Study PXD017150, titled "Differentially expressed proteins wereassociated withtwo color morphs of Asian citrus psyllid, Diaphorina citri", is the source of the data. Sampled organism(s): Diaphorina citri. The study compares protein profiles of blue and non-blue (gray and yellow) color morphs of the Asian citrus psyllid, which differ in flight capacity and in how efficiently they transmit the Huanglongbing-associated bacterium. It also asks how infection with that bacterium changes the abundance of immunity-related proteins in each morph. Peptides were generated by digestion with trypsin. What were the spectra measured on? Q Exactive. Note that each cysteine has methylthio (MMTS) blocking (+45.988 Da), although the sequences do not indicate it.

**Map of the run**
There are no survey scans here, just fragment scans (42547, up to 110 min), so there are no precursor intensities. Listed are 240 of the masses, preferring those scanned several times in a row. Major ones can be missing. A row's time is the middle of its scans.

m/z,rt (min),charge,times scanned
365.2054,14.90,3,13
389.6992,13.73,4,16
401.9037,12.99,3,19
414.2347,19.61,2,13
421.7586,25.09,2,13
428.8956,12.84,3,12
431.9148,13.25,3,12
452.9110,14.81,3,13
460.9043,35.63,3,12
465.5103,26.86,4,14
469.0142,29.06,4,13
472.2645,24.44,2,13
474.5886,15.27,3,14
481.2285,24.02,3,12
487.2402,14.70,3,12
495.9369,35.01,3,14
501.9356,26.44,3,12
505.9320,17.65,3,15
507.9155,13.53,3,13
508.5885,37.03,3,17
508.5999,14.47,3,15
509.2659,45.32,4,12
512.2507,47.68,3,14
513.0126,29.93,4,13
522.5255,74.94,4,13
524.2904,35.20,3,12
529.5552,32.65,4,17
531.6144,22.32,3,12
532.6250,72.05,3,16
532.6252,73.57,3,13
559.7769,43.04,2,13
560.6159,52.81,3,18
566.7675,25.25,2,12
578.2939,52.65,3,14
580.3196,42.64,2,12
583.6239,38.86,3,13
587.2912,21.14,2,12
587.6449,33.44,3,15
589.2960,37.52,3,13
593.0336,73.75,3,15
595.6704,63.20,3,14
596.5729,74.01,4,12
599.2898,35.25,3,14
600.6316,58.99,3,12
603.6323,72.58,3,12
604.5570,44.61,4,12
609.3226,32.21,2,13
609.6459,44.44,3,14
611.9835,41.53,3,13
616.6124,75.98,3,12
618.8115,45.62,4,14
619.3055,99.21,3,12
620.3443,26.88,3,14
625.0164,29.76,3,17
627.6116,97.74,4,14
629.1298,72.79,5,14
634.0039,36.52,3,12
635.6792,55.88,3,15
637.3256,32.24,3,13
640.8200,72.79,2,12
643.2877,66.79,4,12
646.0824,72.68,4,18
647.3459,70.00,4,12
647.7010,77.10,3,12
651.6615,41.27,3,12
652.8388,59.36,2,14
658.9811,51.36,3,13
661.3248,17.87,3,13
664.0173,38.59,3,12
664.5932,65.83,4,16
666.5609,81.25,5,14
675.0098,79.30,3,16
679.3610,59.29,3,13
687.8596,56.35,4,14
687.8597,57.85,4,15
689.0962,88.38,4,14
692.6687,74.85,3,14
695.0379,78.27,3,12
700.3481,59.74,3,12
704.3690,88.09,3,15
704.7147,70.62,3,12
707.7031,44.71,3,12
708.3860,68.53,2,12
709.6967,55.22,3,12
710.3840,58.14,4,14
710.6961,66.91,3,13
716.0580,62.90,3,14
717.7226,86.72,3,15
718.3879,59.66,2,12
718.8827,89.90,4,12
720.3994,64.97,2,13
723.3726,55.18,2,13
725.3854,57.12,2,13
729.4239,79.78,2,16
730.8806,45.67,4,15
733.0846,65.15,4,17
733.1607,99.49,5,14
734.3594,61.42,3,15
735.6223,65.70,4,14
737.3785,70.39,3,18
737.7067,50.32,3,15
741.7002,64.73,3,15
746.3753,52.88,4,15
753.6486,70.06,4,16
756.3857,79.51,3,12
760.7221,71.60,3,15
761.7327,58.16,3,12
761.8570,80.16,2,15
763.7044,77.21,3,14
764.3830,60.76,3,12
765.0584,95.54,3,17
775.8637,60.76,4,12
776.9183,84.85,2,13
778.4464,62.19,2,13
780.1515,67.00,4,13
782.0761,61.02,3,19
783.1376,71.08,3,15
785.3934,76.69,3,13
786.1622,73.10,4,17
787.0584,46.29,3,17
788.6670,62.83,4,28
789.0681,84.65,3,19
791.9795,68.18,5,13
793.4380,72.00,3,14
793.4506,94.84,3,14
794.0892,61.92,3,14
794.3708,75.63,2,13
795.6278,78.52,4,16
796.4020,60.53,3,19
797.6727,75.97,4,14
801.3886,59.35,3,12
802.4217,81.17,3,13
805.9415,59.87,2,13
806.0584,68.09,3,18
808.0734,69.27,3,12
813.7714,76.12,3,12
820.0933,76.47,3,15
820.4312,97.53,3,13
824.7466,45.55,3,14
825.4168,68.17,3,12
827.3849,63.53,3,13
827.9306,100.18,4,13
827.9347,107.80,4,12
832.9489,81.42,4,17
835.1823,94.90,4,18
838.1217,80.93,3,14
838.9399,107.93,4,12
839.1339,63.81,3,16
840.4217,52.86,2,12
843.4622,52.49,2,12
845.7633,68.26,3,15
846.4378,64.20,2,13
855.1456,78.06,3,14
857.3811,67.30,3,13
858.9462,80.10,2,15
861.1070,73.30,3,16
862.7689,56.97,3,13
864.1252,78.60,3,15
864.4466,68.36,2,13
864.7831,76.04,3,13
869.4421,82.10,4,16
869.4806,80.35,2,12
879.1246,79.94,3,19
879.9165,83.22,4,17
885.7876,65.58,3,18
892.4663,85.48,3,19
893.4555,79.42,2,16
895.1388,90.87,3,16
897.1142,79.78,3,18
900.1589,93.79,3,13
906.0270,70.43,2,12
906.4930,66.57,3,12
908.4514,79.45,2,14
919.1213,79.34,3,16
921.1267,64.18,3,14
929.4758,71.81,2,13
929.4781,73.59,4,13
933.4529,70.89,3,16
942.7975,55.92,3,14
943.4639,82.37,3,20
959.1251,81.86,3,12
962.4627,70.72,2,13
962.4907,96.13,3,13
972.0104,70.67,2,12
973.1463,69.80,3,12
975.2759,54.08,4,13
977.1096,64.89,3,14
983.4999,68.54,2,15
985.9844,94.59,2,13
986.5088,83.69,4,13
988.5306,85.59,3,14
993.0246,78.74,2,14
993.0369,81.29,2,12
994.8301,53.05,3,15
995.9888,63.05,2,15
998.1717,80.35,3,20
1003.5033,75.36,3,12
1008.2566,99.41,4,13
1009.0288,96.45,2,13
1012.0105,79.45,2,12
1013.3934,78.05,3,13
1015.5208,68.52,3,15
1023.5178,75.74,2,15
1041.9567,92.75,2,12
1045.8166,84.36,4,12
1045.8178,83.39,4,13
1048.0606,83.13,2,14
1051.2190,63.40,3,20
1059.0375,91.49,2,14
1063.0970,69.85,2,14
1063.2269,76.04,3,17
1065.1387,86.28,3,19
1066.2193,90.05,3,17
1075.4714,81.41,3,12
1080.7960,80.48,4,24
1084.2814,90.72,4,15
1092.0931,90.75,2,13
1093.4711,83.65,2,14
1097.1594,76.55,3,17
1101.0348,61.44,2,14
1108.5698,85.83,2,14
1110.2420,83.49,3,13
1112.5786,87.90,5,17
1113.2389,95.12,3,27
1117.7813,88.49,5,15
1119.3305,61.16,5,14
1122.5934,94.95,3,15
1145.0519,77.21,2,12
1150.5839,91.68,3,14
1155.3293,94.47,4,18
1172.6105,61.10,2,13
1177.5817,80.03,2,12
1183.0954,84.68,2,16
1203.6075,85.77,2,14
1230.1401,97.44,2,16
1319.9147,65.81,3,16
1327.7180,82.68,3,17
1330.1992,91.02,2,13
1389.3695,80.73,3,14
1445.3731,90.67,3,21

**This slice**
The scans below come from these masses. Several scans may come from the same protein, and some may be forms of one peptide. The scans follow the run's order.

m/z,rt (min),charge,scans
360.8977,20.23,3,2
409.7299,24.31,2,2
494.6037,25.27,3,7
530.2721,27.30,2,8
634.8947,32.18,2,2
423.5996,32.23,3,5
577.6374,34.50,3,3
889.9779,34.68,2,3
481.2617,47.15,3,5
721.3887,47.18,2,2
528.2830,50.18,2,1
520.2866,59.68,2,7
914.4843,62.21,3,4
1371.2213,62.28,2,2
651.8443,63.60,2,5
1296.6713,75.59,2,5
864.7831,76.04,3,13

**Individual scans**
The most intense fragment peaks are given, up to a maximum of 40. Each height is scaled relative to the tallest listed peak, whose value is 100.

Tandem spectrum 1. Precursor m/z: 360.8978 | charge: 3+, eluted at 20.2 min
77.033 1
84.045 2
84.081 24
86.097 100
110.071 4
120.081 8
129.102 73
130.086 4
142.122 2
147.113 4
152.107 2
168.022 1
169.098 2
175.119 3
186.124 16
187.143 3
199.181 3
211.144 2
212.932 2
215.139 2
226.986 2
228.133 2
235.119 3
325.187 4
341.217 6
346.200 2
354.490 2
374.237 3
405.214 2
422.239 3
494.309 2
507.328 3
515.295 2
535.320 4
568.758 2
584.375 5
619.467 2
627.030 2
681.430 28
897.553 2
Ions assigned: 147.113 (y(1) +K), 187.143 (y(3)^2 +LL), 129.102 (y(1)-H2O), 130.086 (y(1)-NH3), 84.045 (imm(E-H2O)), 84.081 (imm(K-NH3)), 86.097 (imm(L/I)), 110.071 (imm(H))
Suggested sequence: KSLEIHLLK
Match probability: 80%
Lower-ranked matches: another sequence or form (20%)
From: Zinc finger protein 652-B-like (LOC103520282, A0A1S3DLT4), if the peptide is right

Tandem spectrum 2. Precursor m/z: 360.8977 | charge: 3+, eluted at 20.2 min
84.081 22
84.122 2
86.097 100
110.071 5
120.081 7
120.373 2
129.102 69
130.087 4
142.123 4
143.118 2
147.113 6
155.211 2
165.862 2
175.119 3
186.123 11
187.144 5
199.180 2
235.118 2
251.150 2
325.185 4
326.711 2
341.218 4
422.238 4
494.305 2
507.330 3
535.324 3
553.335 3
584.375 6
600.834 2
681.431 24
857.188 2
Ions assigned: 147.113 (y(1) +K), 187.144 (y(3)^2 +LL), 129.102 (y(1)-H2O), 130.087 (y(1)-NH3), 553.335 (b(5)-H2O), 84.081 (imm(K-NH3)), 86.097 (imm(L/I)), 110.071 (imm(H))
Suggested sequence: KSLEIHLLK
Match probability: 85%
Lower-ranked matches: another sequence or form (15%)
From: Zinc finger protein 652-B-like (LOC103520282, A0A1S3DLT4)

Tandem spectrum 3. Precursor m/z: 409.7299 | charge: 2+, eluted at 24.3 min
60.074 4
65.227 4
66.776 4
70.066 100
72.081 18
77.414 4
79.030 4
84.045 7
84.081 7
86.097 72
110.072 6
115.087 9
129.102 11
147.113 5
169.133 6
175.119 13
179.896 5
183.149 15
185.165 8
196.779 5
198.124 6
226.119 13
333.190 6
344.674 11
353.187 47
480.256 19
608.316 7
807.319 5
Ions assigned: 175.119 (y(1) +R), 333.190 (y(3) +TG), 480.256 (y(4) +F), 608.316 (y(5) +Q), 353.187 (y(6)^2 +P), 344.674 (y(6)-NH3^2), 183.149 (a(2)), 198.124 (int. PQ-CO), 226.119 (int. PQ), 70.066 (imm(P)), 84.045 (imm(Q-NH3)), 86.097 (imm(L/I))
Suggested sequence: LPQFTGR
Match probability: 98%
From: Phosphoglucomutase (LOC103506078, A0A1S4E7N2)

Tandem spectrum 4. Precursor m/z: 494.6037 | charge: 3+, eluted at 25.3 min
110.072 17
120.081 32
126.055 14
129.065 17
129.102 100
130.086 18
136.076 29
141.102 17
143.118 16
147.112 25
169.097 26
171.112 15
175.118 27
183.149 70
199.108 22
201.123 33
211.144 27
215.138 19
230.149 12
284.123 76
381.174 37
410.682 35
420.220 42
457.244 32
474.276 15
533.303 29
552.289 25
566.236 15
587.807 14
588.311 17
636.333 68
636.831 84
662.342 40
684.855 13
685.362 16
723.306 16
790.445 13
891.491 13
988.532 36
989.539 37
Ions assigned: 175.118 (y(1) +R), 420.220 (y(4) +SGT), 533.303 (y(5) +I), 662.342 (y(6) +E), 790.445 (y(7) +K), 891.491 (y(8) +T), 988.532 (y(9) +P), 552.289 (y(10)^2 +D), 587.807 (y(11)^2 +A), 636.333 (y(12)^2 +P), 684.855 (y(13)^2 +P), 211.144 (b(2) +LP), 183.149 (a(2)), 284.123 (int. PAD), 381.174 (int. PPAD), 588.311 (y(11)^2 M+1), 636.831 (y(12)^2 M+1), 685.362 (y(13)^2 M+1), 989.539 (y(9) M+1)
Suggested sequence: LPPADPTKEISGTR
Match probability: 99%
From: Dihydrolipoyllysine-residue succinyltransferase component of 2-oxoglutarate dehydrogenase complex, mitochondrial (LOC103518495, A0A3Q0JCA7)

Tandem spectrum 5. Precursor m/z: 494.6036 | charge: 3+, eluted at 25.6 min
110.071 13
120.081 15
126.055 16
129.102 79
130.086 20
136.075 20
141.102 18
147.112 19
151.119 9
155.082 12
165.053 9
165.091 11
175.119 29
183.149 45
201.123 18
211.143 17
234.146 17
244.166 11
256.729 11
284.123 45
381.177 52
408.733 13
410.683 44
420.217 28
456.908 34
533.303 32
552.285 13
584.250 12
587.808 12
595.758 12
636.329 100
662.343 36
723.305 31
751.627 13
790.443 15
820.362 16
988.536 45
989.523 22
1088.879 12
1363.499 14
Same precursor as scan 4 and at about the same time. Recurring here: scan 4's y(4), y(5), y(6), y(7), y(9), y(10)^2, y(11)^2 and y(12)^2.
Ions assigned: 175.119 (y(1) +R), 420.217 (y(4) +SGT), 533.303 (y(5) +I), 662.343 (y(6) +E), 790.443 (y(7) +K), 988.536 (y(9) +PT), 552.285 (y(10)^2 +D), 587.808 (y(11)^2 +A), 636.329 (y(12)^2 +P), 456.908 (y(13)^3 +P), 211.143 (b(2) +LP), 183.149 (a(2)), 284.123 (int. PAD), 381.177 (int. PPAD)
Suggested sequence: LPPADPTKEISGTR
Match probability: 99%
From: Dihydrolipoyllysine-residue succinyltransferase component of 2-oxoglutarate dehydrogenase complex, mitochondrial (LOC103518495, A0A3Q0JCA7)

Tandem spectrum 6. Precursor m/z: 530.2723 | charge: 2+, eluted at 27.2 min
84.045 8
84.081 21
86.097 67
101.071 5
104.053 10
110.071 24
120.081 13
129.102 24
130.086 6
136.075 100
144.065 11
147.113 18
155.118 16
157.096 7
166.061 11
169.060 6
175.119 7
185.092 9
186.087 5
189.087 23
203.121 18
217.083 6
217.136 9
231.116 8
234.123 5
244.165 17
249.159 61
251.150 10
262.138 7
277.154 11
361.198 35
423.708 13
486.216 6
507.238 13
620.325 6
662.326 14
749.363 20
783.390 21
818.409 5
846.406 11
Ions assigned: 147.113 (y(1) +K), 262.138 (y(2) +D), 507.238 (y(5) +SGT), 620.325 (y(6) +L), 783.390 (y(7) +Y), 277.154 (b(2) +YI), 129.102 (y(1)-H2O), 130.086 (y(1)-NH3), 249.159 (a(2)), 189.087 (int. TD-CO), 217.083 (int. TD), 84.081 (imm(K-NH3)), 86.097 (imm(L/I)), 136.075 (imm(Y))
Suggested sequence: YIYLSGTDK
Match probability: 99%
From: Profilin (LOC103507846, A0A3Q0IVL2)

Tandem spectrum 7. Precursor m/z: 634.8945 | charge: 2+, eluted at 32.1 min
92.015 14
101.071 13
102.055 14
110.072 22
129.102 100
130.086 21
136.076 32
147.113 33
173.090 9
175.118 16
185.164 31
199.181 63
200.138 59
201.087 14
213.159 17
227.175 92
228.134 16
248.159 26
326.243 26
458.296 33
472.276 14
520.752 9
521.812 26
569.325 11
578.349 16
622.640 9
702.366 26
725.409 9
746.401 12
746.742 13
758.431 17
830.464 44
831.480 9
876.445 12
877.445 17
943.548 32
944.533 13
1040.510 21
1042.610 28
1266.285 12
Ions assigned: 147.113 (y(1) +K), 248.159 (y(2) +T), 458.296 (y(4) +PL), 702.366 (y(6) +DE), 830.464 (y(7) +K), 943.548 (y(8) +I), 472.276 (y(8)^2), 1042.610 (y(9) +V), 521.812 (y(9)^2), 578.349 (y(10)^2 +L), 227.175 (b(2) +IL), 326.243 (b(3) +V), 129.102 (y(1)-H2O), 130.086 (y(1)-NH3), 569.325 (y(5)-H2O), 199.181 (a(2)), 185.164 (int. LV-CO), 213.159 (int. LV), 102.055 (imm(E))
Suggested sequence: ILVIKDEPLTK
Match probability: 99%
From: 10 kDa heat shock protein, mitochondrial (LOC103505344, A0A1S4E6N7)

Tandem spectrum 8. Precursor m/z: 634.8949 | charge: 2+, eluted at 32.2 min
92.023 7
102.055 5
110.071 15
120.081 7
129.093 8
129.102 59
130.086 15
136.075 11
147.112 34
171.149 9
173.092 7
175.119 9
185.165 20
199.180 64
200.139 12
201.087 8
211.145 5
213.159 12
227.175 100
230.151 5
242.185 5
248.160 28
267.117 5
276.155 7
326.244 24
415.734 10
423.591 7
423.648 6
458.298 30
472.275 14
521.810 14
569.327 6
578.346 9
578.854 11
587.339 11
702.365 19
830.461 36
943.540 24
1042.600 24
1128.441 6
The same precursor as scan 7 and at about the same time. Shared peaks include that scan's y(2), y(4), y(6), y(7), y(8), y(8)^2, y(9)^2 and y(10)^2.
Ions assigned: 147.112 (y(1) +K), 248.160 (y(2) +T), 458.298 (y(4) +PL), 587.339 (y(5) +E), 702.365 (y(6) +D), 830.461 (y(7) +K), 415.734 (y(7)^2), 943.540 (y(8) +I), 472.275 (y(8)^2), 521.810 (y(9)^2 +V), 578.346 (y(10)^2 +L), 227.175 (b(2) +IL), 326.244 (b(3) +V), 129.102 (y(1)-H2O), 130.086 (y(1)-NH3), 230.151 (y(2)-H2O), 569.327 (y(5)-H2O), 199.180 (a(2)), 185.165 (int. LV-CO), 211.145 (int. PL), 213.159 (int. LV), 242.185 (int. IK), 102.055 (imm(E))
Suggested sequence: ILVIKDEPLTK
Match probability: 99%
From: 10 kDa heat shock protein, mitochondrial (LOC103505344, A0A1S4E6N7)

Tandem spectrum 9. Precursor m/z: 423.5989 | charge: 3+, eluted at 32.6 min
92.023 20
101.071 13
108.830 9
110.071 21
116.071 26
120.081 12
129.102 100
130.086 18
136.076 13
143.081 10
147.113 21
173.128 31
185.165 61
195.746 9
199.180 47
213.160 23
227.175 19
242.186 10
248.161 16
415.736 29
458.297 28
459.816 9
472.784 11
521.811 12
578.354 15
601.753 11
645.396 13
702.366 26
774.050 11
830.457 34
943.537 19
Same neutral mass as scan 8, in a different charge state and at about the same time. The peaks in common include scan 8's y(2), y(4), y(6), y(7), y(7)^2, y(8), y(9)^2 and y(10)^2.
Ions assigned: 147.113 (y(1) +K), 248.161 (y(2) +T), 458.297 (y(4) +PL), 702.366 (y(6) +DE), 830.457 (y(7) +K), 415.736 (y(7)^2), 943.537 (y(8) +I), 521.811 (y(9)^2 +V), 578.354 (y(10)^2 +L), 227.175 (b(2) +IL), 129.102 (y(1)-H2O), 130.086 (y(1)-NH3), 116.071 (y(2)-NH3^2), 199.180 (a(2)), 185.165 (int. LV-CO), 213.160 (int. LV), 242.186 (int. IK)
Suggested sequence: ILVIKDEPLTK
Match probability: 99%
From: 10 kDa heat shock protein, mitochondrial (LOC103505344, A0A1S4E6N7)

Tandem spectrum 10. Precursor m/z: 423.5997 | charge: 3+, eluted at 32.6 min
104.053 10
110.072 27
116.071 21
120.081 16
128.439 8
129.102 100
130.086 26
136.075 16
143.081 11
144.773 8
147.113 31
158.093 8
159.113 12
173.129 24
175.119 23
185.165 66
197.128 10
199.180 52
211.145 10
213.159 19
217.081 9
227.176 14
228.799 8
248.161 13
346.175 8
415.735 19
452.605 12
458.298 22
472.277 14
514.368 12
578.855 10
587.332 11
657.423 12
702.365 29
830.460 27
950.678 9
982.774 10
The same neutral mass as scan 8, at another charge and at about the same time. Shared peaks include scan 8's b(2), y(1), y(2), y(4), y(6), y(7), y(7)^2 and y(8)^2.
Ions assigned: 147.113 (y(1) +K), 248.161 (y(2) +T), 458.298 (y(4) +PL), 702.365 (y(6) +DE), 830.460 (y(7) +K), 415.735 (y(7)^2), 472.277 (y(8)^2 +I), 227.176 (b(2) +IL), 129.102 (y(1)-H2O), 130.086 (y(1)-NH3), 116.071 (y(2)-NH3^2), 199.180 (a(2))
Suggested sequence: ILVIKDEPLTK
Match probability: 99%
From: 10 kDa heat shock protein, mitochondrial (LOC103505344, A0A1S4E6N7)

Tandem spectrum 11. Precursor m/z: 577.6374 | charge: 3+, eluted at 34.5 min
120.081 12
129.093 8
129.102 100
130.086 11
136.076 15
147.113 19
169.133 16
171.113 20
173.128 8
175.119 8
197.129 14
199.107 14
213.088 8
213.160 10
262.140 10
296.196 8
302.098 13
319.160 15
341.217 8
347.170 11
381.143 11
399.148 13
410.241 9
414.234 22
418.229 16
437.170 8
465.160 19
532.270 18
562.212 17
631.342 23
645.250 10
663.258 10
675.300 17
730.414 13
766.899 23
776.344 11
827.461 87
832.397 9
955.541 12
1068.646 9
Ions assigned: 147.113 (y(1) +K), 262.140 (y(2) +D), 319.160 (y(3) +G), 418.229 (y(4) +V), 532.270 (y(5) +N), 631.342 (y(6) +V), 730.414 (y(7) +V), 827.461 (y(8) +P), 414.234 (y(8)^2), 1068.646 (y(10) +IK), 766.899 (y(14)^2), 199.107 (b(2) +TP), 663.258 (b(6)), 776.344 (b(7) +I), 129.102 (y(1)-H2O), 130.086 (y(1)-NH3), 645.250 (b(6)-H2O), 171.113 (a(2)), 169.133 (int. PV-CO), 197.129 (int. PV), 213.088 (int. PN[Deamidated]), 296.196 (int. PVV), 302.098 (int. N[Deamidated]GE), 399.148 (int. PN[Deamidated]GE), 410.241 (int. PVVN), 465.160 (int. N[Deamidated]GEY), 562.212 (int. PN[Deamidated]GEY), 675.300 (int. PN[Deamidated]GEYI), 136.076 (imm(Y))
Suggested sequence: TPN[Deamidated]GEYIKPVVNVGDK
Match probability: 90%
From: 10 kDa heat shock protein, mitochondrial (LOC103505344, A0A1S4E6N7)

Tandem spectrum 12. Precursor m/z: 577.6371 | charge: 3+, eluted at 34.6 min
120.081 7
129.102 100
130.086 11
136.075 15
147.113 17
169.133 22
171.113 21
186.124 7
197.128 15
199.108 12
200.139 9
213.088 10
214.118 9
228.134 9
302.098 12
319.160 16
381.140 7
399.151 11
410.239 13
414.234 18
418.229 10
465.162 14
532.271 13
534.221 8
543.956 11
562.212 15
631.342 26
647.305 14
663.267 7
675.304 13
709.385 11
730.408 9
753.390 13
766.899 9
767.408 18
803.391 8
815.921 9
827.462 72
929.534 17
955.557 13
Same precursor as scan 11 and at about the same time. Shared peaks include scan 11's y(3), y(4), y(5), y(6), y(7), y(8), y(8)^2 and y(14)^2.
Ions assigned: 147.113 (y(1) +K), 319.160 (y(3) +GD), 418.229 (y(4) +V), 532.271 (y(5) +N), 631.342 (y(6) +V), 730.408 (y(7) +V), 827.462 (y(8) +P), 414.234 (y(8)^2), 955.557 (y(9) +K), 709.385 (y(13)^2), 766.899 (y(14)^2 +N[Deamidated]), 543.956 (y(15)^3 +P), 199.108 (b(2) +TP), 663.267 (b(6)), 129.102 (y(1)-H2O), 130.086 (y(1)-NH3), 171.113 (a(2)), 169.133 (int. PV-CO), 186.124 (int. VN-CO), 197.128 (int. PV), 213.088 (int. PN[Deamidated]), 214.118 (int. VN), 302.098 (int. N[Deamidated]GE), 399.151 (int. PN[Deamidated]GE), 410.239 (int. PVVN), 465.162 (int. N[Deamidated]GEY), 562.212 (int. PN[Deamidated]GEY), 136.075 (imm(Y))
Suggested sequence: TPN[Deamidated]GEYIKPVVNVGDK
Match probability: 98%
From: 10 kDa heat shock protein, mitochondrial (LOC103505344, A0A1S4E6N7)

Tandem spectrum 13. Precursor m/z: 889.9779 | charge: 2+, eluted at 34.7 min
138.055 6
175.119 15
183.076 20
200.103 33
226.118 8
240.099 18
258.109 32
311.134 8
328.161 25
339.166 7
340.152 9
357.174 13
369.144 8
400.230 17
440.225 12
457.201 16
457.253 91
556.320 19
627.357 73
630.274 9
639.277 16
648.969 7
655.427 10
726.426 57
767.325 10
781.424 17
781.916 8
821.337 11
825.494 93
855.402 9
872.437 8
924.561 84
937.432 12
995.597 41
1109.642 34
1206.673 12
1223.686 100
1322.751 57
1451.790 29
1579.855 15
Ions assigned: 175.119 (y(1) +R), 400.230 (y(4) +PGA), 457.253 (y(5) +G), 556.320 (y(6) +V), 627.357 (y(7) +A), 726.426 (y(8) +V), 825.494 (y(9) +V), 924.561 (y(10) +V), 995.597 (y(11) +A), 1109.642 (y(12) +N), 1223.686 (y(13) +N), 1322.751 (y(14) +V), 1451.790 (y(15) +E), 1579.855 (y(16) +Q), 200.103 (b(2) +AQ), 328.161 (b(3) +Q), 457.201 (b(4) +E), 855.402 (b(8)), 440.225 (y(5)-NH3), 781.424 (y(16)-H2O^2), 781.916 (y(16)-NH3^2), 183.076 (b(2)-NH3), 311.134 (b(3)-NH3), 767.325 (b(7)-NH3), 937.432 (b(9)-NH3), 226.118 (int. PGA), 240.099 (int. QE-H2O), 258.109 (int. QE), 339.166 (int. QEV-H2O), 357.174 (int. QEV)
Suggested sequence: AQQEVNNAVVVAVGPGAR
Match probability: 99%
From: 10 kDa heat shock protein, mitochondrial (LOC103505344, A0A1S4E6N7)

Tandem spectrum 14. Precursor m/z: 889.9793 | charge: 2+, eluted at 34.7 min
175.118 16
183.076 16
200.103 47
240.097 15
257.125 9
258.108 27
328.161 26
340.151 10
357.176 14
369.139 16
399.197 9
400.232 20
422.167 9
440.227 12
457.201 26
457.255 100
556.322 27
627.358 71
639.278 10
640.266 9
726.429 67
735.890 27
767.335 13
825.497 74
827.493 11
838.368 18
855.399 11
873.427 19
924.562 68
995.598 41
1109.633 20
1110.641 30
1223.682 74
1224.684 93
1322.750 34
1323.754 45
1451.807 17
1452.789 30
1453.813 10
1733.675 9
Same precursor as scan 13 and at about the same time. Recurring here: that scan's y(8), y(9), y(10), y(11), y(12), y(13), y(14) and y(15).
Ions assigned: 175.118 (y(1) +R), 400.232 (y(4) +PGA), 457.255 (y(5) +G), 556.322 (y(6) +V), 627.358 (y(7) +A), 726.429 (y(8) +V), 825.497 (y(9) +V), 924.562 (y(10) +V), 995.598 (y(11) +A), 1109.633 (y(12) +N), 1223.682 (y(13) +N), 1322.750 (y(14) +V), 1451.807 (y(15) +E), 200.103 (b(2) +AQ), 328.161 (b(3) +Q), 457.201 (b(4) +E), 855.399 (b(8)), 440.227 (y(5)-NH3), 183.076 (b(2)-NH3), 767.335 (b(7)-NH3), 838.368 (b(8)-NH3), 240.097 (int. QE-H2O), 257.125 (int. QQ), 258.108 (int. QE), 357.176 (int. QEV), 399.197 (int. VNNA), 1224.684 (y(13) M+1), 1323.754 (y(14) M+1)
Suggested sequence: AQQEVNNAVVVAVGPGAR
Match probability: 99%
From: 10 kDa heat shock protein, mitochondrial (LOC103505344, A0A1S4E6N7)

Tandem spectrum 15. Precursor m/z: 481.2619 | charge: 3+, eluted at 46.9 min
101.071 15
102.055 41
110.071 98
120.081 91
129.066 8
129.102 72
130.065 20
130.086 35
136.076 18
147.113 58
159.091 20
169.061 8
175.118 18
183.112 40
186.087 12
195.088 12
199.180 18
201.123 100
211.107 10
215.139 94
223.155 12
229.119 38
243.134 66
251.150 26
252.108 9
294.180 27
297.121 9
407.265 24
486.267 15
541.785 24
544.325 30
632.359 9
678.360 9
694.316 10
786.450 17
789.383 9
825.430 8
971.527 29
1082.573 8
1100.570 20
Ions assigned: 147.113 (y(1) +K), 294.180 (y(2) +F), 407.265 (y(3) +L), 544.325 (y(4) +H), 786.450 (y(6) +EL), 971.527 (y(8) +GQ), 486.267 (y(8)^2), 1100.570 (y(9) +E), 243.134 (b(2) +IE), 129.102 (y(1)-H2O), 130.086 (y(1)-NH3), 541.785 (y(9)-H2O^2), 215.139 (a(2)), 186.087 (int. GQ), 201.123 (int. EV-CO), 211.107 (int. EV-H2O), 223.155 (int. LH-CO), 229.119 (int. EV), 251.150 (int. LH), 101.071 (imm(Q)), 102.055 (imm(E)), 110.071 (imm(H)), 120.081 (imm(F))
Suggested sequence: IEVEGQELHLFK
Match probability: 99%
From: 10 kDa heat shock protein, mitochondrial (LOC103505344, A0A1S4E6N7)

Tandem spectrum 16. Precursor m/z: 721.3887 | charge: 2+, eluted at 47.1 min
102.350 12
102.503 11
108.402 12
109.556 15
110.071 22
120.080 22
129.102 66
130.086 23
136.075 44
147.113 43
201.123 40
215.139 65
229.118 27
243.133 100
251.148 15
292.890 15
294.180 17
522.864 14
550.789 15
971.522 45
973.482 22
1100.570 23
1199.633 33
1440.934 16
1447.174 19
Same neutral mass as scan 15, at another charge and at about the same time. Shared peaks include scan 15's b(2), y(1), y(2), y(8) and y(9).
Ions assigned: 147.113 (y(1) +K), 294.180 (y(2) +F), 971.522 (y(8)), 1100.570 (y(9) +E), 550.789 (y(9)^2), 1199.633 (y(10) +V), 243.133 (b(2) +IE), 129.102 (y(1)-H2O), 130.086 (y(1)-NH3), 215.139 (a(2)), 201.123 (int. EV-CO), 229.118 (int. EV), 251.148 (int. LH), 110.071 (imm(H)), 120.080 (imm(F))
Suggested sequence: IEVEGQELHLFK
Match probability: 90%
From: 10 kDa heat shock protein, mitochondrial (LOC103505344, A0A1S4E6N7)

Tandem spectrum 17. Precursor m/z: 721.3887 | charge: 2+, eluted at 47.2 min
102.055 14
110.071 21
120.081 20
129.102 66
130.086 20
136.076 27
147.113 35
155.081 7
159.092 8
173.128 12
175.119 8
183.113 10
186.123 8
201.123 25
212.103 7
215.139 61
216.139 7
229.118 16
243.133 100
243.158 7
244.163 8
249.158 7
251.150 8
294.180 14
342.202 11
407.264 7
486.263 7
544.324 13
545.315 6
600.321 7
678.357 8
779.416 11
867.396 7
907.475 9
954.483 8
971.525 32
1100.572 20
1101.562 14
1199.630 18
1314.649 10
Same precursor as scan 16 and at about the same time. Recurring here: scan 16's b(2), y(1), y(2), y(8), y(9) and y(10).
Ions assigned: 147.113 (y(1) +K), 294.180 (y(2) +F), 407.264 (y(3) +L), 544.324 (y(4) +H), 971.525 (y(8)), 486.263 (y(8)^2), 1100.572 (y(9) +E), 1199.630 (y(10) +V), 600.321 (y(10)^2), 243.133 (b(2) +IE), 342.202 (b(3) +V), 129.102 (y(1)-H2O), 130.086 (y(1)-NH3), 215.139 (a(2)), 201.123 (int. EV-CO), 229.118 (int. EV), 251.150 (int. LH), 102.055 (imm(E)), 110.071 (imm(H)), 120.081 (imm(F))
Suggested sequence: IEVEGQELHLFK
Match probability: 99%
From: 10 kDa heat shock protein, mitochondrial (LOC103505344, A0A1S4E6N7)

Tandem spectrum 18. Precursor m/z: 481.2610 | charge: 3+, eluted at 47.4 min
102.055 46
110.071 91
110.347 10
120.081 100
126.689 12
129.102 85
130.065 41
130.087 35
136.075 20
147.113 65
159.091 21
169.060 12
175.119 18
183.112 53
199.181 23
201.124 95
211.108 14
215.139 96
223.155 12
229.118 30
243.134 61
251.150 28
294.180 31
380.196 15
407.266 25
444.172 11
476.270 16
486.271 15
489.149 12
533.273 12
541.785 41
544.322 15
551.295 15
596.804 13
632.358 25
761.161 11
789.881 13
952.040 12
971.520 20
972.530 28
The same neutral mass as scan 16, in a different charge state and at about the same time. Recurring here: scan 16's b(2), y(1), y(2) and y(8).
Ions assigned: 147.113 (y(1) +K), 294.180 (y(2) +F), 407.266 (y(3) +L), 544.322 (y(4) +H), 971.520 (y(8)), 486.271 (y(8)^2), 243.134 (b(2) +IE), 129.102 (y(1)-H2O), 130.087 (y(1)-NH3), 541.785 (y(9)-H2O^2), 215.139 (a(2)), 201.124 (int. EV-CO), 211.108 (int. EV-H2O), 223.155 (int. LH-CO), 229.118 (int. EV), 251.150 (int. LH), 380.196 (int. ELH), 444.172 (int. EGQE), 102.055 (imm(E)), 110.071 (imm(H)), 120.081 (imm(F))
Suggested sequence: IEVEGQELHLFK
Match probability: 99%
From: 10 kDa heat shock protein, mitochondrial (LOC103505344, A0A1S4E6N7)

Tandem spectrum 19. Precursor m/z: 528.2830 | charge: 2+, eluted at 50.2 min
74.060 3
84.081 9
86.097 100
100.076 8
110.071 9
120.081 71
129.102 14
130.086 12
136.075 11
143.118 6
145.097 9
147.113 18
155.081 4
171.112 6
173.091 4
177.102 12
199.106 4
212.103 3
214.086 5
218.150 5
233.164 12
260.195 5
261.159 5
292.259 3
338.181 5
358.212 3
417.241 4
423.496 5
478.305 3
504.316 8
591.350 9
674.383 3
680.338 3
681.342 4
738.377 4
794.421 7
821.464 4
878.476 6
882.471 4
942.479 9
Ions assigned: 147.113 (y(1) +K), 260.195 (y(2) +I), 504.316 (y(4) +PF), 591.350 (y(5) +S), 738.377 (y(6) +M[Oxidation]), 942.479 (y(8) +GF), 171.112 (b(2) +LG), 129.102 (y(1)-H2O), 130.086 (y(1)-NH3), 674.383 (y(6)-CH4SO), 878.476 (y(8)-CH4SO), 143.118 (a(2)), 233.164 (int. FI-CO), 261.159 (int. FI), 358.212 (int. PFI), 84.081 (imm(K-NH3)), 86.097 (imm(L/I)), 120.081 (imm(F))
Suggested sequence: LGFM[Oxidation]SPFIK
Match probability: 99%
From: Dihydrolipoyllysine-residue succinyltransferase component of 2-oxoglutarate dehydrogenase complex, mitochondrial (LOC103518495, A0A3Q0JCA7)

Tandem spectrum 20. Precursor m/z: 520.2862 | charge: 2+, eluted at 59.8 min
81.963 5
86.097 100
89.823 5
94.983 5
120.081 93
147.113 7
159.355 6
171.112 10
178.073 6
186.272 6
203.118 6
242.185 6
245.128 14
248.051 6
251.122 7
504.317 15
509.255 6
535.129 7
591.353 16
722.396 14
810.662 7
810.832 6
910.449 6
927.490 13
Against scan 19, the neutral mass is about 15.99 Da lighter. The peaks in common include that scan's b(2), y(1), y(4) and y(5). Shifted by that mass: that scan's y(6) to 722.396.
Ions assigned: 147.113 (y(1) +K), 504.317 (y(4) +PFI), 591.353 (y(5) +S), 722.396 (y(6) +M), 171.112 (b(2) +LG), 242.185 (y(2)-H2O), 245.128 (int. PF), 86.097 (imm(L/I)), 120.081 (imm(F))
Suggested sequence: LGFMSPFIK
Match probability: 99%
From: Dihydrolipoyllysine-residue succinyltransferase component of 2-oxoglutarate dehydrogenase complex, mitochondrial (LOC103518495, A0A3Q0JCA7)

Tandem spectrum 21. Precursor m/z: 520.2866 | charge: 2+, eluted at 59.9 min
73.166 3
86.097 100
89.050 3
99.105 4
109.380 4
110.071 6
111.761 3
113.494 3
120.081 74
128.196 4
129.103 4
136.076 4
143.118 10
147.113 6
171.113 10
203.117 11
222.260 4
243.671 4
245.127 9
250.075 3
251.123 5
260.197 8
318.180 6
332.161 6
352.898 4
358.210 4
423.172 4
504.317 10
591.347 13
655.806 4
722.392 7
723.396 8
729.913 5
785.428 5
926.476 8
The same precursor as scan 20 and at about the same time. Recurring here: scan 20's b(2), y(1), y(4), y(5) and y(6).
Ions assigned: 147.113 (y(1) +K), 260.197 (y(2) +I), 504.317 (y(4) +PF), 591.347 (y(5) +S), 722.392 (y(6) +M), 926.476 (y(8) +GF), 171.113 (b(2) +LG), 318.180 (b(3) +F), 129.103 (y(1)-H2O), 143.118 (a(2)), 245.127 (int. PF), 332.161 (int. SPF), 358.210 (int. PFI), 423.172 (int. GFMS), 86.097 (imm(L/I)), 120.081 (imm(F))
Suggested sequence: LGFMSPFIK
Match probability: 99%
From: Dihydrolipoyllysine-residue succinyltransferase component of 2-oxoglutarate dehydrogenase complex, mitochondrial (LOC103518495, A0A3Q0JCA7)

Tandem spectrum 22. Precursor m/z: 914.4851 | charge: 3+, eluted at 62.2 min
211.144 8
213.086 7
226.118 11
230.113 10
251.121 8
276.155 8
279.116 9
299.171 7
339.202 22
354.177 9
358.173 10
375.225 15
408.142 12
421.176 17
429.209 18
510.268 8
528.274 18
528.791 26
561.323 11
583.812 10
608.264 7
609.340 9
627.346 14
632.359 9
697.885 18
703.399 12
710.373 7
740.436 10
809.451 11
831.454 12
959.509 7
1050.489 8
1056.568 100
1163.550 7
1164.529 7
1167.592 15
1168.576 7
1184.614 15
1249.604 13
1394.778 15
Ions assigned: 276.155 (y(2) +EK), 375.225 (y(3) +V), 561.323 (y(5) +SV), 632.359 (y(6) +A), 703.399 (y(7) +A), 831.454 (y(8) +Q), 959.509 (y(9) +Q), 1056.568 (y(10) +P), 528.791 (y(10)^2), 1184.614 (y(11) +Q), 1394.778 (y(13) +PI), 697.885 (y(13)^2), 230.113 (b(2) +TQ), 358.173 (b(3) +Q), 429.209 (b(4) +A), 528.274 (b(5) +V), 627.346 (b(6) +V), 740.436 (b(7) +I), 1167.592 (y(11)-NH3), 583.812 (y(11)-H2O^2), 213.086 (b(2)-NH3), 510.268 (b(5)-H2O), 609.340 (b(6)-H2O), 809.451 (b(8)-H2O), 211.144 (int. PI), 226.118 (int. QP), 299.171 (int. QAV), 339.202 (int. PIQ), 354.177 (int. QPQ), 408.142 (int. YED)
Suggested sequence: TQQAVVISLYEDPIQPQQAASVVEK
Match probability: 99%
From: Profilin (LOC103507846, A0A3Q0IVL2)

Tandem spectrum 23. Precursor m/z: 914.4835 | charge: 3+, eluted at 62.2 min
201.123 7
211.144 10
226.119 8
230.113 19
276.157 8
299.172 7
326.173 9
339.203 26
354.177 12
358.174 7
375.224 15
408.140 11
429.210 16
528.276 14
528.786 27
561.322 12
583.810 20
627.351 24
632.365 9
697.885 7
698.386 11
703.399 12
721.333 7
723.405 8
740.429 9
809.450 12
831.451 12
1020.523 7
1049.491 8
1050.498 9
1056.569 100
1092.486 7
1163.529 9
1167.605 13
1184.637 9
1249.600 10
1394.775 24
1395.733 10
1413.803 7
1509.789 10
The same precursor as scan 22 and at about the same time. The peaks in common include scan 22's y(6), y(7), y(8), y(10), y(10)^2, y(11), y(13) and y(13)^2.
Ions assigned: 276.157 (y(2) +EK), 375.224 (y(3) +V), 561.322 (y(5) +SV), 632.365 (y(6) +A), 703.399 (y(7) +A), 831.451 (y(8) +Q), 1056.569 (y(10) +PQ), 528.786 (y(10)^2), 1184.637 (y(11) +Q), 1394.775 (y(13) +PI), 697.885 (y(13)^2), 1509.789 (y(14) +D), 230.113 (b(2) +TQ), 358.174 (b(3) +Q), 429.210 (b(4) +A), 528.276 (b(5) +V), 627.351 (b(6) +V), 740.429 (b(7) +I), 1167.605 (y(11)-NH3), 583.810 (y(11)-H2O^2), 723.405 (b(7)-NH3), 809.450 (b(8)-H2O), 201.123 (int. IS), 211.144 (int. PI), 226.119 (int. QP), 299.172 (int. QAV), 326.173 (int. DPI), 339.203 (int. PIQ), 354.177 (int. QPQ), 408.140 (int. YED), 698.386 (y(13)^2 M+1)
Suggested sequence: TQQAVVISLYEDPIQPQQAASVVEK
Match probability: 99%
From: Profilin (LOC103507846, A0A3Q0IVL2)

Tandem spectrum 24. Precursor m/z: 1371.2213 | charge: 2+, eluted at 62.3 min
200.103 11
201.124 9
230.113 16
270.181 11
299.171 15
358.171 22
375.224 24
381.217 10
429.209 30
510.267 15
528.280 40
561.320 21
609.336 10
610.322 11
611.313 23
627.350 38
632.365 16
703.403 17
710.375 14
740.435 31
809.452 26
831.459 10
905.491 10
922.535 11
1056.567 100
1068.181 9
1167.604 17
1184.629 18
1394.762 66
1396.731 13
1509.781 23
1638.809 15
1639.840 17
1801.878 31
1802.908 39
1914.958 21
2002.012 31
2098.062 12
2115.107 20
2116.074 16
The same neutral mass as scan 23, at another charge and at about the same time. Recurring here: that scan's y(5), y(6), y(7), y(8), y(10), y(11), y(13) and y(14).
Ions assigned: 375.224 (y(3) +VEK), 561.320 (y(5) +SV), 632.365 (y(6) +A), 703.403 (y(7) +A), 831.459 (y(8) +Q), 1056.567 (y(10) +PQ), 1184.629 (y(11) +Q), 1394.762 (y(13) +PI), 1509.781 (y(14) +D), 1638.809 (y(15) +E), 1801.878 (y(16) +Y), 1914.958 (y(17) +L), 2002.012 (y(18) +S), 2115.107 (y(19) +I), 230.113 (b(2) +TQ), 358.171 (b(3) +Q), 429.209 (b(4) +A), 528.280 (b(5) +V), 627.350 (b(6) +V), 740.435 (b(7) +I), 1167.604 (y(11)-NH3), 2098.062 (y(19)-NH3), 510.267 (b(5)-H2O), 609.336 (b(6)-H2O), 610.322 (b(6)-NH3), 809.452 (b(8)-H2O), 922.535 (b(9)-H2O), 200.103 (int. QA), 201.124 (int. IS), 270.181 (int. AVV), 299.171 (int. QAV)
Suggested sequence: TQQAVVISLYEDPIQPQQAASVVEK
Match probability: 99%
From: Profilin (LOC103507846, A0A3Q0IVL2)

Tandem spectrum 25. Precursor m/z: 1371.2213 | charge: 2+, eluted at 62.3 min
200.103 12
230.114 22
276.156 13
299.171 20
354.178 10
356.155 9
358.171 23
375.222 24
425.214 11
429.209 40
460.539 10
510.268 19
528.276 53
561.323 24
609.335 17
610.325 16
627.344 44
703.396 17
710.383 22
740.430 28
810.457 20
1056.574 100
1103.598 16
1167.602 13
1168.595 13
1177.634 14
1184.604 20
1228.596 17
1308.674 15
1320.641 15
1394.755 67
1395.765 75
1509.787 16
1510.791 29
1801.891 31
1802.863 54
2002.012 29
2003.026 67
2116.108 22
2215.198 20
Same precursor as scan 24 and at about the same time. Recurring here: that scan's y(5), y(7), y(10), y(11), y(13), y(14), y(16) and y(18).
Ions assigned: 276.156 (y(2) +EK), 375.222 (y(3) +V), 561.323 (y(5) +SV), 703.396 (y(7) +AA), 1056.574 (y(10) +PQQ), 1184.604 (y(11) +Q), 1394.755 (y(13) +PI), 1509.787 (y(14) +D), 1801.891 (y(16) +YE), 2002.012 (y(18) +SL), 230.114 (b(2) +TQ), 358.171 (b(3) +Q), 429.209 (b(4) +A), 528.276 (b(5) +V), 627.344 (b(6) +V), 740.430 (b(7) +I), 1103.598 (b(10) +SLY), 1167.602 (y(11)-NH3), 510.268 (b(5)-H2O), 609.335 (b(6)-H2O), 610.325 (b(6)-NH3), 200.103 (int. QA), 299.171 (int. QAV), 354.178 (int. QPQ), 425.214 (int. PQQA), 1395.765 (y(13) M+1), 1510.791 (y(14) M+1), 2003.026 (y(18) M+1)
Suggested sequence: TQQAVVISLYEDPIQPQQAASVVEK
Match probability: 99%
From: Profilin (LOC103507846, A0A3Q0IVL2)

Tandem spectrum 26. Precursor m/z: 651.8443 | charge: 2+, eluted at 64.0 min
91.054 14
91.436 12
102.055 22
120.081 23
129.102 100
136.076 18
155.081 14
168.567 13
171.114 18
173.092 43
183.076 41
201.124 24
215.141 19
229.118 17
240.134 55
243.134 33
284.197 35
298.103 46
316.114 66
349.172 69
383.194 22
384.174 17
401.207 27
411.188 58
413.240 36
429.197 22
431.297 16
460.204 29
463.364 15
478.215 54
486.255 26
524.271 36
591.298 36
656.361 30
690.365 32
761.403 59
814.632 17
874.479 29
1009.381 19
Ions assigned: 349.172 (y(3) +KDS), 478.215 (y(4) +E), 591.298 (y(5) +I), 690.365 (y(6) +V), 761.403 (y(7) +A), 874.479 (y(8) +L), 316.114 (b(3) +EAD), 429.197 (b(4) +L), 460.204 (y(4)-H2O), 183.076 (b(2)-H2O), 298.103 (b(3)-H2O), 411.188 (b(4)-H2O), 524.271 (b(5)-H2O), 102.055 (a(1)), 173.092 (a(2)), 171.114 (int. AV), 201.124 (int. DL-CO), 215.141 (int. IE-CO), 229.118 (int. DL), 243.134 (int. IE), 284.197 (int. LAV), 413.240 (int. ADLL), 486.255 (int. IEKD)
Suggested sequence: EADLLAVIEKDS
Match probability: 99%
From: 10 kDa heat shock protein, mitochondrial (LOC103505344, A0A1S4E6N7)

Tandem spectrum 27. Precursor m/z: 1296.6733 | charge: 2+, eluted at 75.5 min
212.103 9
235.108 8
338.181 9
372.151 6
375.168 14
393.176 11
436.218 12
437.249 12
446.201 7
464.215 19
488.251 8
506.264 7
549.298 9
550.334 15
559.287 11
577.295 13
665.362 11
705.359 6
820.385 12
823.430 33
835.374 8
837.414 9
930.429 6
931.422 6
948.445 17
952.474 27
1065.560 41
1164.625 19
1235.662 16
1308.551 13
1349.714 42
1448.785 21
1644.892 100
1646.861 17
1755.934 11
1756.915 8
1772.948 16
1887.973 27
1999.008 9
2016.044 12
Ions assigned: 338.181 (y(2) +YR), 437.249 (y(3) +V), 550.334 (y(4) +I), 665.362 (y(5) +D), 823.430 (y(7) +GT), 952.474 (y(8) +E), 1065.560 (y(9) +I), 1164.625 (y(10) +V), 1235.662 (y(11) +A), 1349.714 (y(12) +N), 1448.785 (y(13) +V), 1644.892 (y(15) +PV), 1772.948 (y(16) +Q), 1887.973 (y(17) +D), 2016.044 (y(18) +Q), 393.176 (b(4)), 464.215 (b(5) +A), 577.295 (b(6) +L), 705.359 (b(7) +Q), 820.385 (b(8) +D), 948.445 (b(9) +Q), 1755.934 (y(16)-NH3), 1999.008 (y(18)-NH3), 212.103 (b(3)-H2O), 375.168 (b(4)-H2O), 446.201 (b(5)-H2O), 559.287 (b(6)-H2O), 930.429 (b(9)-H2O), 931.422 (b(9)-NH3), 436.218 (a(5)), 235.108 (int. AY), 372.151 (int. QDQ)
Suggested sequence: ASAYALQDQPVVNAVIEGTDIVYR
Match probability: 99%
From: Dihydrolipoyllysine-residue succinyltransferase component of 2-oxoglutarate dehydrogenase complex, mitochondrial (LOC103518495, A0A3Q0JCA7)

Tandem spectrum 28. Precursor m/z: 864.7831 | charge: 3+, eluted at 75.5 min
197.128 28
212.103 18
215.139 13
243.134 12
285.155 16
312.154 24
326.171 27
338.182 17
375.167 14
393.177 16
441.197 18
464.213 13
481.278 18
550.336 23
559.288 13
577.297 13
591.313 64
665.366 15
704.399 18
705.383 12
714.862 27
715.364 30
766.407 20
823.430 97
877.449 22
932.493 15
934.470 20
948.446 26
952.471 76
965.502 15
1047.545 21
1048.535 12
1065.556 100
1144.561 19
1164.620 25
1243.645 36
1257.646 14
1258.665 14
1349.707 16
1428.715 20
The same neutral mass as scan 27, at another charge and at about the same time. Shared peaks include scan 27's y(2), y(4), y(5), y(7), y(8), y(9), y(10) and y(12).
Ions assigned: 338.182 (y(2) +YR), 550.336 (y(4) +IV), 665.366 (y(5) +D), 766.407 (y(6) +T), 823.430 (y(7) +G), 952.471 (y(8) +E), 1065.556 (y(9) +I), 1164.620 (y(10) +V), 1349.707 (y(12) +NA), 393.177 (b(4)), 464.213 (b(5) +A), 577.297 (b(6) +L), 948.446 (b(9) +QDQ), 1144.561 (b(11) +PV), 1243.645 (b(12) +V), 1428.715 (b(14) +NA), 934.470 (y(8)-H2O), 1047.545 (y(9)-H2O), 1048.535 (y(9)-NH3), 212.103 (b(3)-H2O), 375.167 (b(4)-H2O), 559.288 (b(6)-H2O), 197.128 (int. PV), 215.139 (int. IE-CO), 243.134 (int. IE), 285.155 (int. VNA), 481.278 (int. PVVNA)
Suggested sequence: ASAYALQDQPVVNAVIEGTDIVYR
Match probability: 99%
From: Dihydrolipoyllysine-residue succinyltransferase component of 2-oxoglutarate dehydrogenase complex, mitochondrial (LOC103518495, A0A3Q0JCA7)

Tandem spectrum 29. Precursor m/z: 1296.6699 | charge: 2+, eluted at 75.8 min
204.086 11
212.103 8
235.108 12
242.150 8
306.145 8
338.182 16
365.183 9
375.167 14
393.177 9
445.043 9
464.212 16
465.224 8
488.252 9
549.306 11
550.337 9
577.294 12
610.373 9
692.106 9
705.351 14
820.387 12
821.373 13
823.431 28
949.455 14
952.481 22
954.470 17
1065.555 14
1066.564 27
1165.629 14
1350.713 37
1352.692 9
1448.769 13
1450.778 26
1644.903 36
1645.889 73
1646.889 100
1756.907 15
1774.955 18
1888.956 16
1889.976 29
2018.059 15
The same neutral mass as scan 28, in a different charge state and at about the same time. Shared peaks include scan 28's b(4), b(5), b(6), y(2), y(4), y(7), y(8) and y(9).
Ions assigned: 338.182 (y(2) +YR), 550.337 (y(4) +IV), 823.431 (y(7) +GTD), 952.481 (y(8) +E), 1065.555 (y(9) +I), 1448.769 (y(13)), 1644.903 (y(15) +PV), 393.177 (b(4)), 464.212 (b(5) +A), 577.294 (b(6) +L), 705.351 (b(7) +Q), 820.387 (b(8) +D), 212.103 (b(3)-H2O), 375.167 (b(4)-H2O), 365.183 (a(4)), 549.306 (a(6)), 306.145 (int. AYA)
Suggested sequence: ASAYALQDQPVVNAVIEGTDIVYR
Match probability: 99%
From: Dihydrolipoyllysine-residue succinyltransferase component of 2-oxoglutarate dehydrogenase complex, mitochondrial (LOC103518495, A0A3Q0JCA7)

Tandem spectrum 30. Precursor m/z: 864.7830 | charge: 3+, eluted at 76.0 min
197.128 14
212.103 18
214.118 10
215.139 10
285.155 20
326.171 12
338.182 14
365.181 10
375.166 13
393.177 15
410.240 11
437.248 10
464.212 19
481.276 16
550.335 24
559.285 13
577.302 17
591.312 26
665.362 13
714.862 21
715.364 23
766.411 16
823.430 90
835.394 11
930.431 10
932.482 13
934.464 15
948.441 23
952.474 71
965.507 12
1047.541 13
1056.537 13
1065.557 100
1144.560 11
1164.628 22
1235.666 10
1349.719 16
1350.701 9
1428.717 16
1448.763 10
The same precursor as scan 28. Recurring here: that scan's y(4), y(5), y(6), y(7), y(8), y(9), y(10) and y(12).
Ions assigned: 338.182 (y(2) +YR), 437.248 (y(3) +V), 550.335 (y(4) +I), 665.362 (y(5) +D), 766.411 (y(6) +T), 823.430 (y(7) +G), 952.474 (y(8) +E), 1065.557 (y(9) +I), 1164.628 (y(10) +V), 1235.666 (y(11) +A), 1349.719 (y(12) +N), 1448.763 (y(13) +V), 393.177 (b(4)), 464.212 (b(5) +A), 577.302 (b(6) +L), 948.441 (b(9) +QDQ), 1144.560 (b(11) +PV), 1428.717 (b(14) +VNA), 934.464 (y(8)-H2O), 1047.541 (y(9)-H2O), 212.103 (b(3)-H2O), 375.166 (b(4)-H2O), 559.285 (b(6)-H2O), 930.431 (b(9)-H2O), 365.181 (a(4)), 197.128 (int. PV), 214.118 (int. VN), 285.155 (int. VNA), 410.240 (int. PVVN), 481.276 (int. PVVNA)
Suggested sequence: ASAYALQDQPVVNAVIEGTDIVYR
Match probability: 99%
From: Dihydrolipoyllysine-residue succinyltransferase component of 2-oxoglutarate dehydrogenase complex, mitochondrial (LOC103518495, A0A3Q0JCA7)

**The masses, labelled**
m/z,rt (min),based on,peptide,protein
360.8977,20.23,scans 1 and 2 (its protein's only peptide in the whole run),KSLEIHLLK,Zinc finger protein 652-B-like (A0A1S3DLT4) (rests on one peptide)
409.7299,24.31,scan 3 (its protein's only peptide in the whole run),LPQFTGR,Phosphoglucomutase (A0A1S4E7N2) (rests on one peptide)
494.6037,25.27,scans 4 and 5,LPPADPTKEISGTR,"Dihydrolipoyllysine-residue succinyltransferase component of 2-oxoglutarate dehydrogenase complex, mitochondrial (A0A3Q0JCA7)"
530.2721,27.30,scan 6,YIYLSGTDK,Profilin (A0A3Q0IVL2)
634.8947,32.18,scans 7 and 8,ILVIKDEPLTK,"10 kDa heat shock protein, mitochondrial (A0A1S4E6N7)"
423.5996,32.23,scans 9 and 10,ILVIKDEPLTK,"10 kDa heat shock protein, mitochondrial (A0A1S4E6N7)"
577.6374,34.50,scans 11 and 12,TPN[Deamidated]GEYIKPVVNVGDK,"10 kDa heat shock protein, mitochondrial (A0A1S4E6N7)"
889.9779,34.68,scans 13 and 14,AQQEVNNAVVVAVGPGAR,"10 kDa heat shock protein, mitochondrial (A0A1S4E6N7)"
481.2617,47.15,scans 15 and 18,IEVEGQELHLFK,"10 kDa heat shock protein, mitochondrial (A0A1S4E6N7)"
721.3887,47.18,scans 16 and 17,IEVEGQELHLFK,"10 kDa heat shock protein, mitochondrial (A0A1S4E6N7)"
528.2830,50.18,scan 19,LGFM[Oxidation]SPFIK,"Dihydrolipoyllysine-residue succinyltransferase component of 2-oxoglutarate dehydrogenase complex, mitochondrial (A0A3Q0JCA7)"
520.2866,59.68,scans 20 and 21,LGFMSPFIK,"Dihydrolipoyllysine-residue succinyltransferase component of 2-oxoglutarate dehydrogenase complex, mitochondrial (A0A3Q0JCA7)"
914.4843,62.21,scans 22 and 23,TQQAVVISLYEDPIQPQQAASVVEK,Profilin (A0A3Q0IVL2)
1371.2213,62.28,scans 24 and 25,TQQAVVISLYEDPIQPQQAASVVEK,Profilin (A0A3Q0IVL2)
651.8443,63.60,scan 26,EADLLAVIEKDS,"10 kDa heat shock protein, mitochondrial (A0A1S4E6N7)"
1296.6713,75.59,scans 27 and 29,ASAYALQDQPVVNAVIEGTDIVYR,"Dihydrolipoyllysine-residue succinyltransferase component of 2-oxoglutarate dehydrogenase complex, mitochondrial (A0A3Q0JCA7)"
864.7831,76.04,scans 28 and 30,ASAYALQDQPVVNAVIEGTDIVYR,"Dihydrolipoyllysine-residue succinyltransferase component of 2-oxoglutarate dehydrogenase complex, mitochondrial (A0A3Q0JCA7)"

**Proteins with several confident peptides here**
- Scans 4, 5, 19, 20, 21, 27, 28, 29 and 30: 3 peptides of Dihydrolipoyllysine-residue succinyltransferase component of 2-oxoglutarate dehydrogenase complex, mitochondrial (LOC103518495, A0A3Q0JCA7). These scans cover residues 77-90 and 148-180 of its 290 residues.
- Scans 6, 22, 23, 24 and 25: 2 peptides of Profilin (LOC103507846, A0A3Q0IVL2). These scans cover residues 53-61 and 77-101 of its 111 residues.
- Scans 7, 8, 9, 10, 11, 12, 13, 14, 15, 16, 17, 18 and 26: 5 peptides of 10 kDa heat shock protein, mitochondrial (LOC103505344, A0A1S4E6N7). These scans cover residues 23-33, 44-77 and 88-111 of its 111 residues.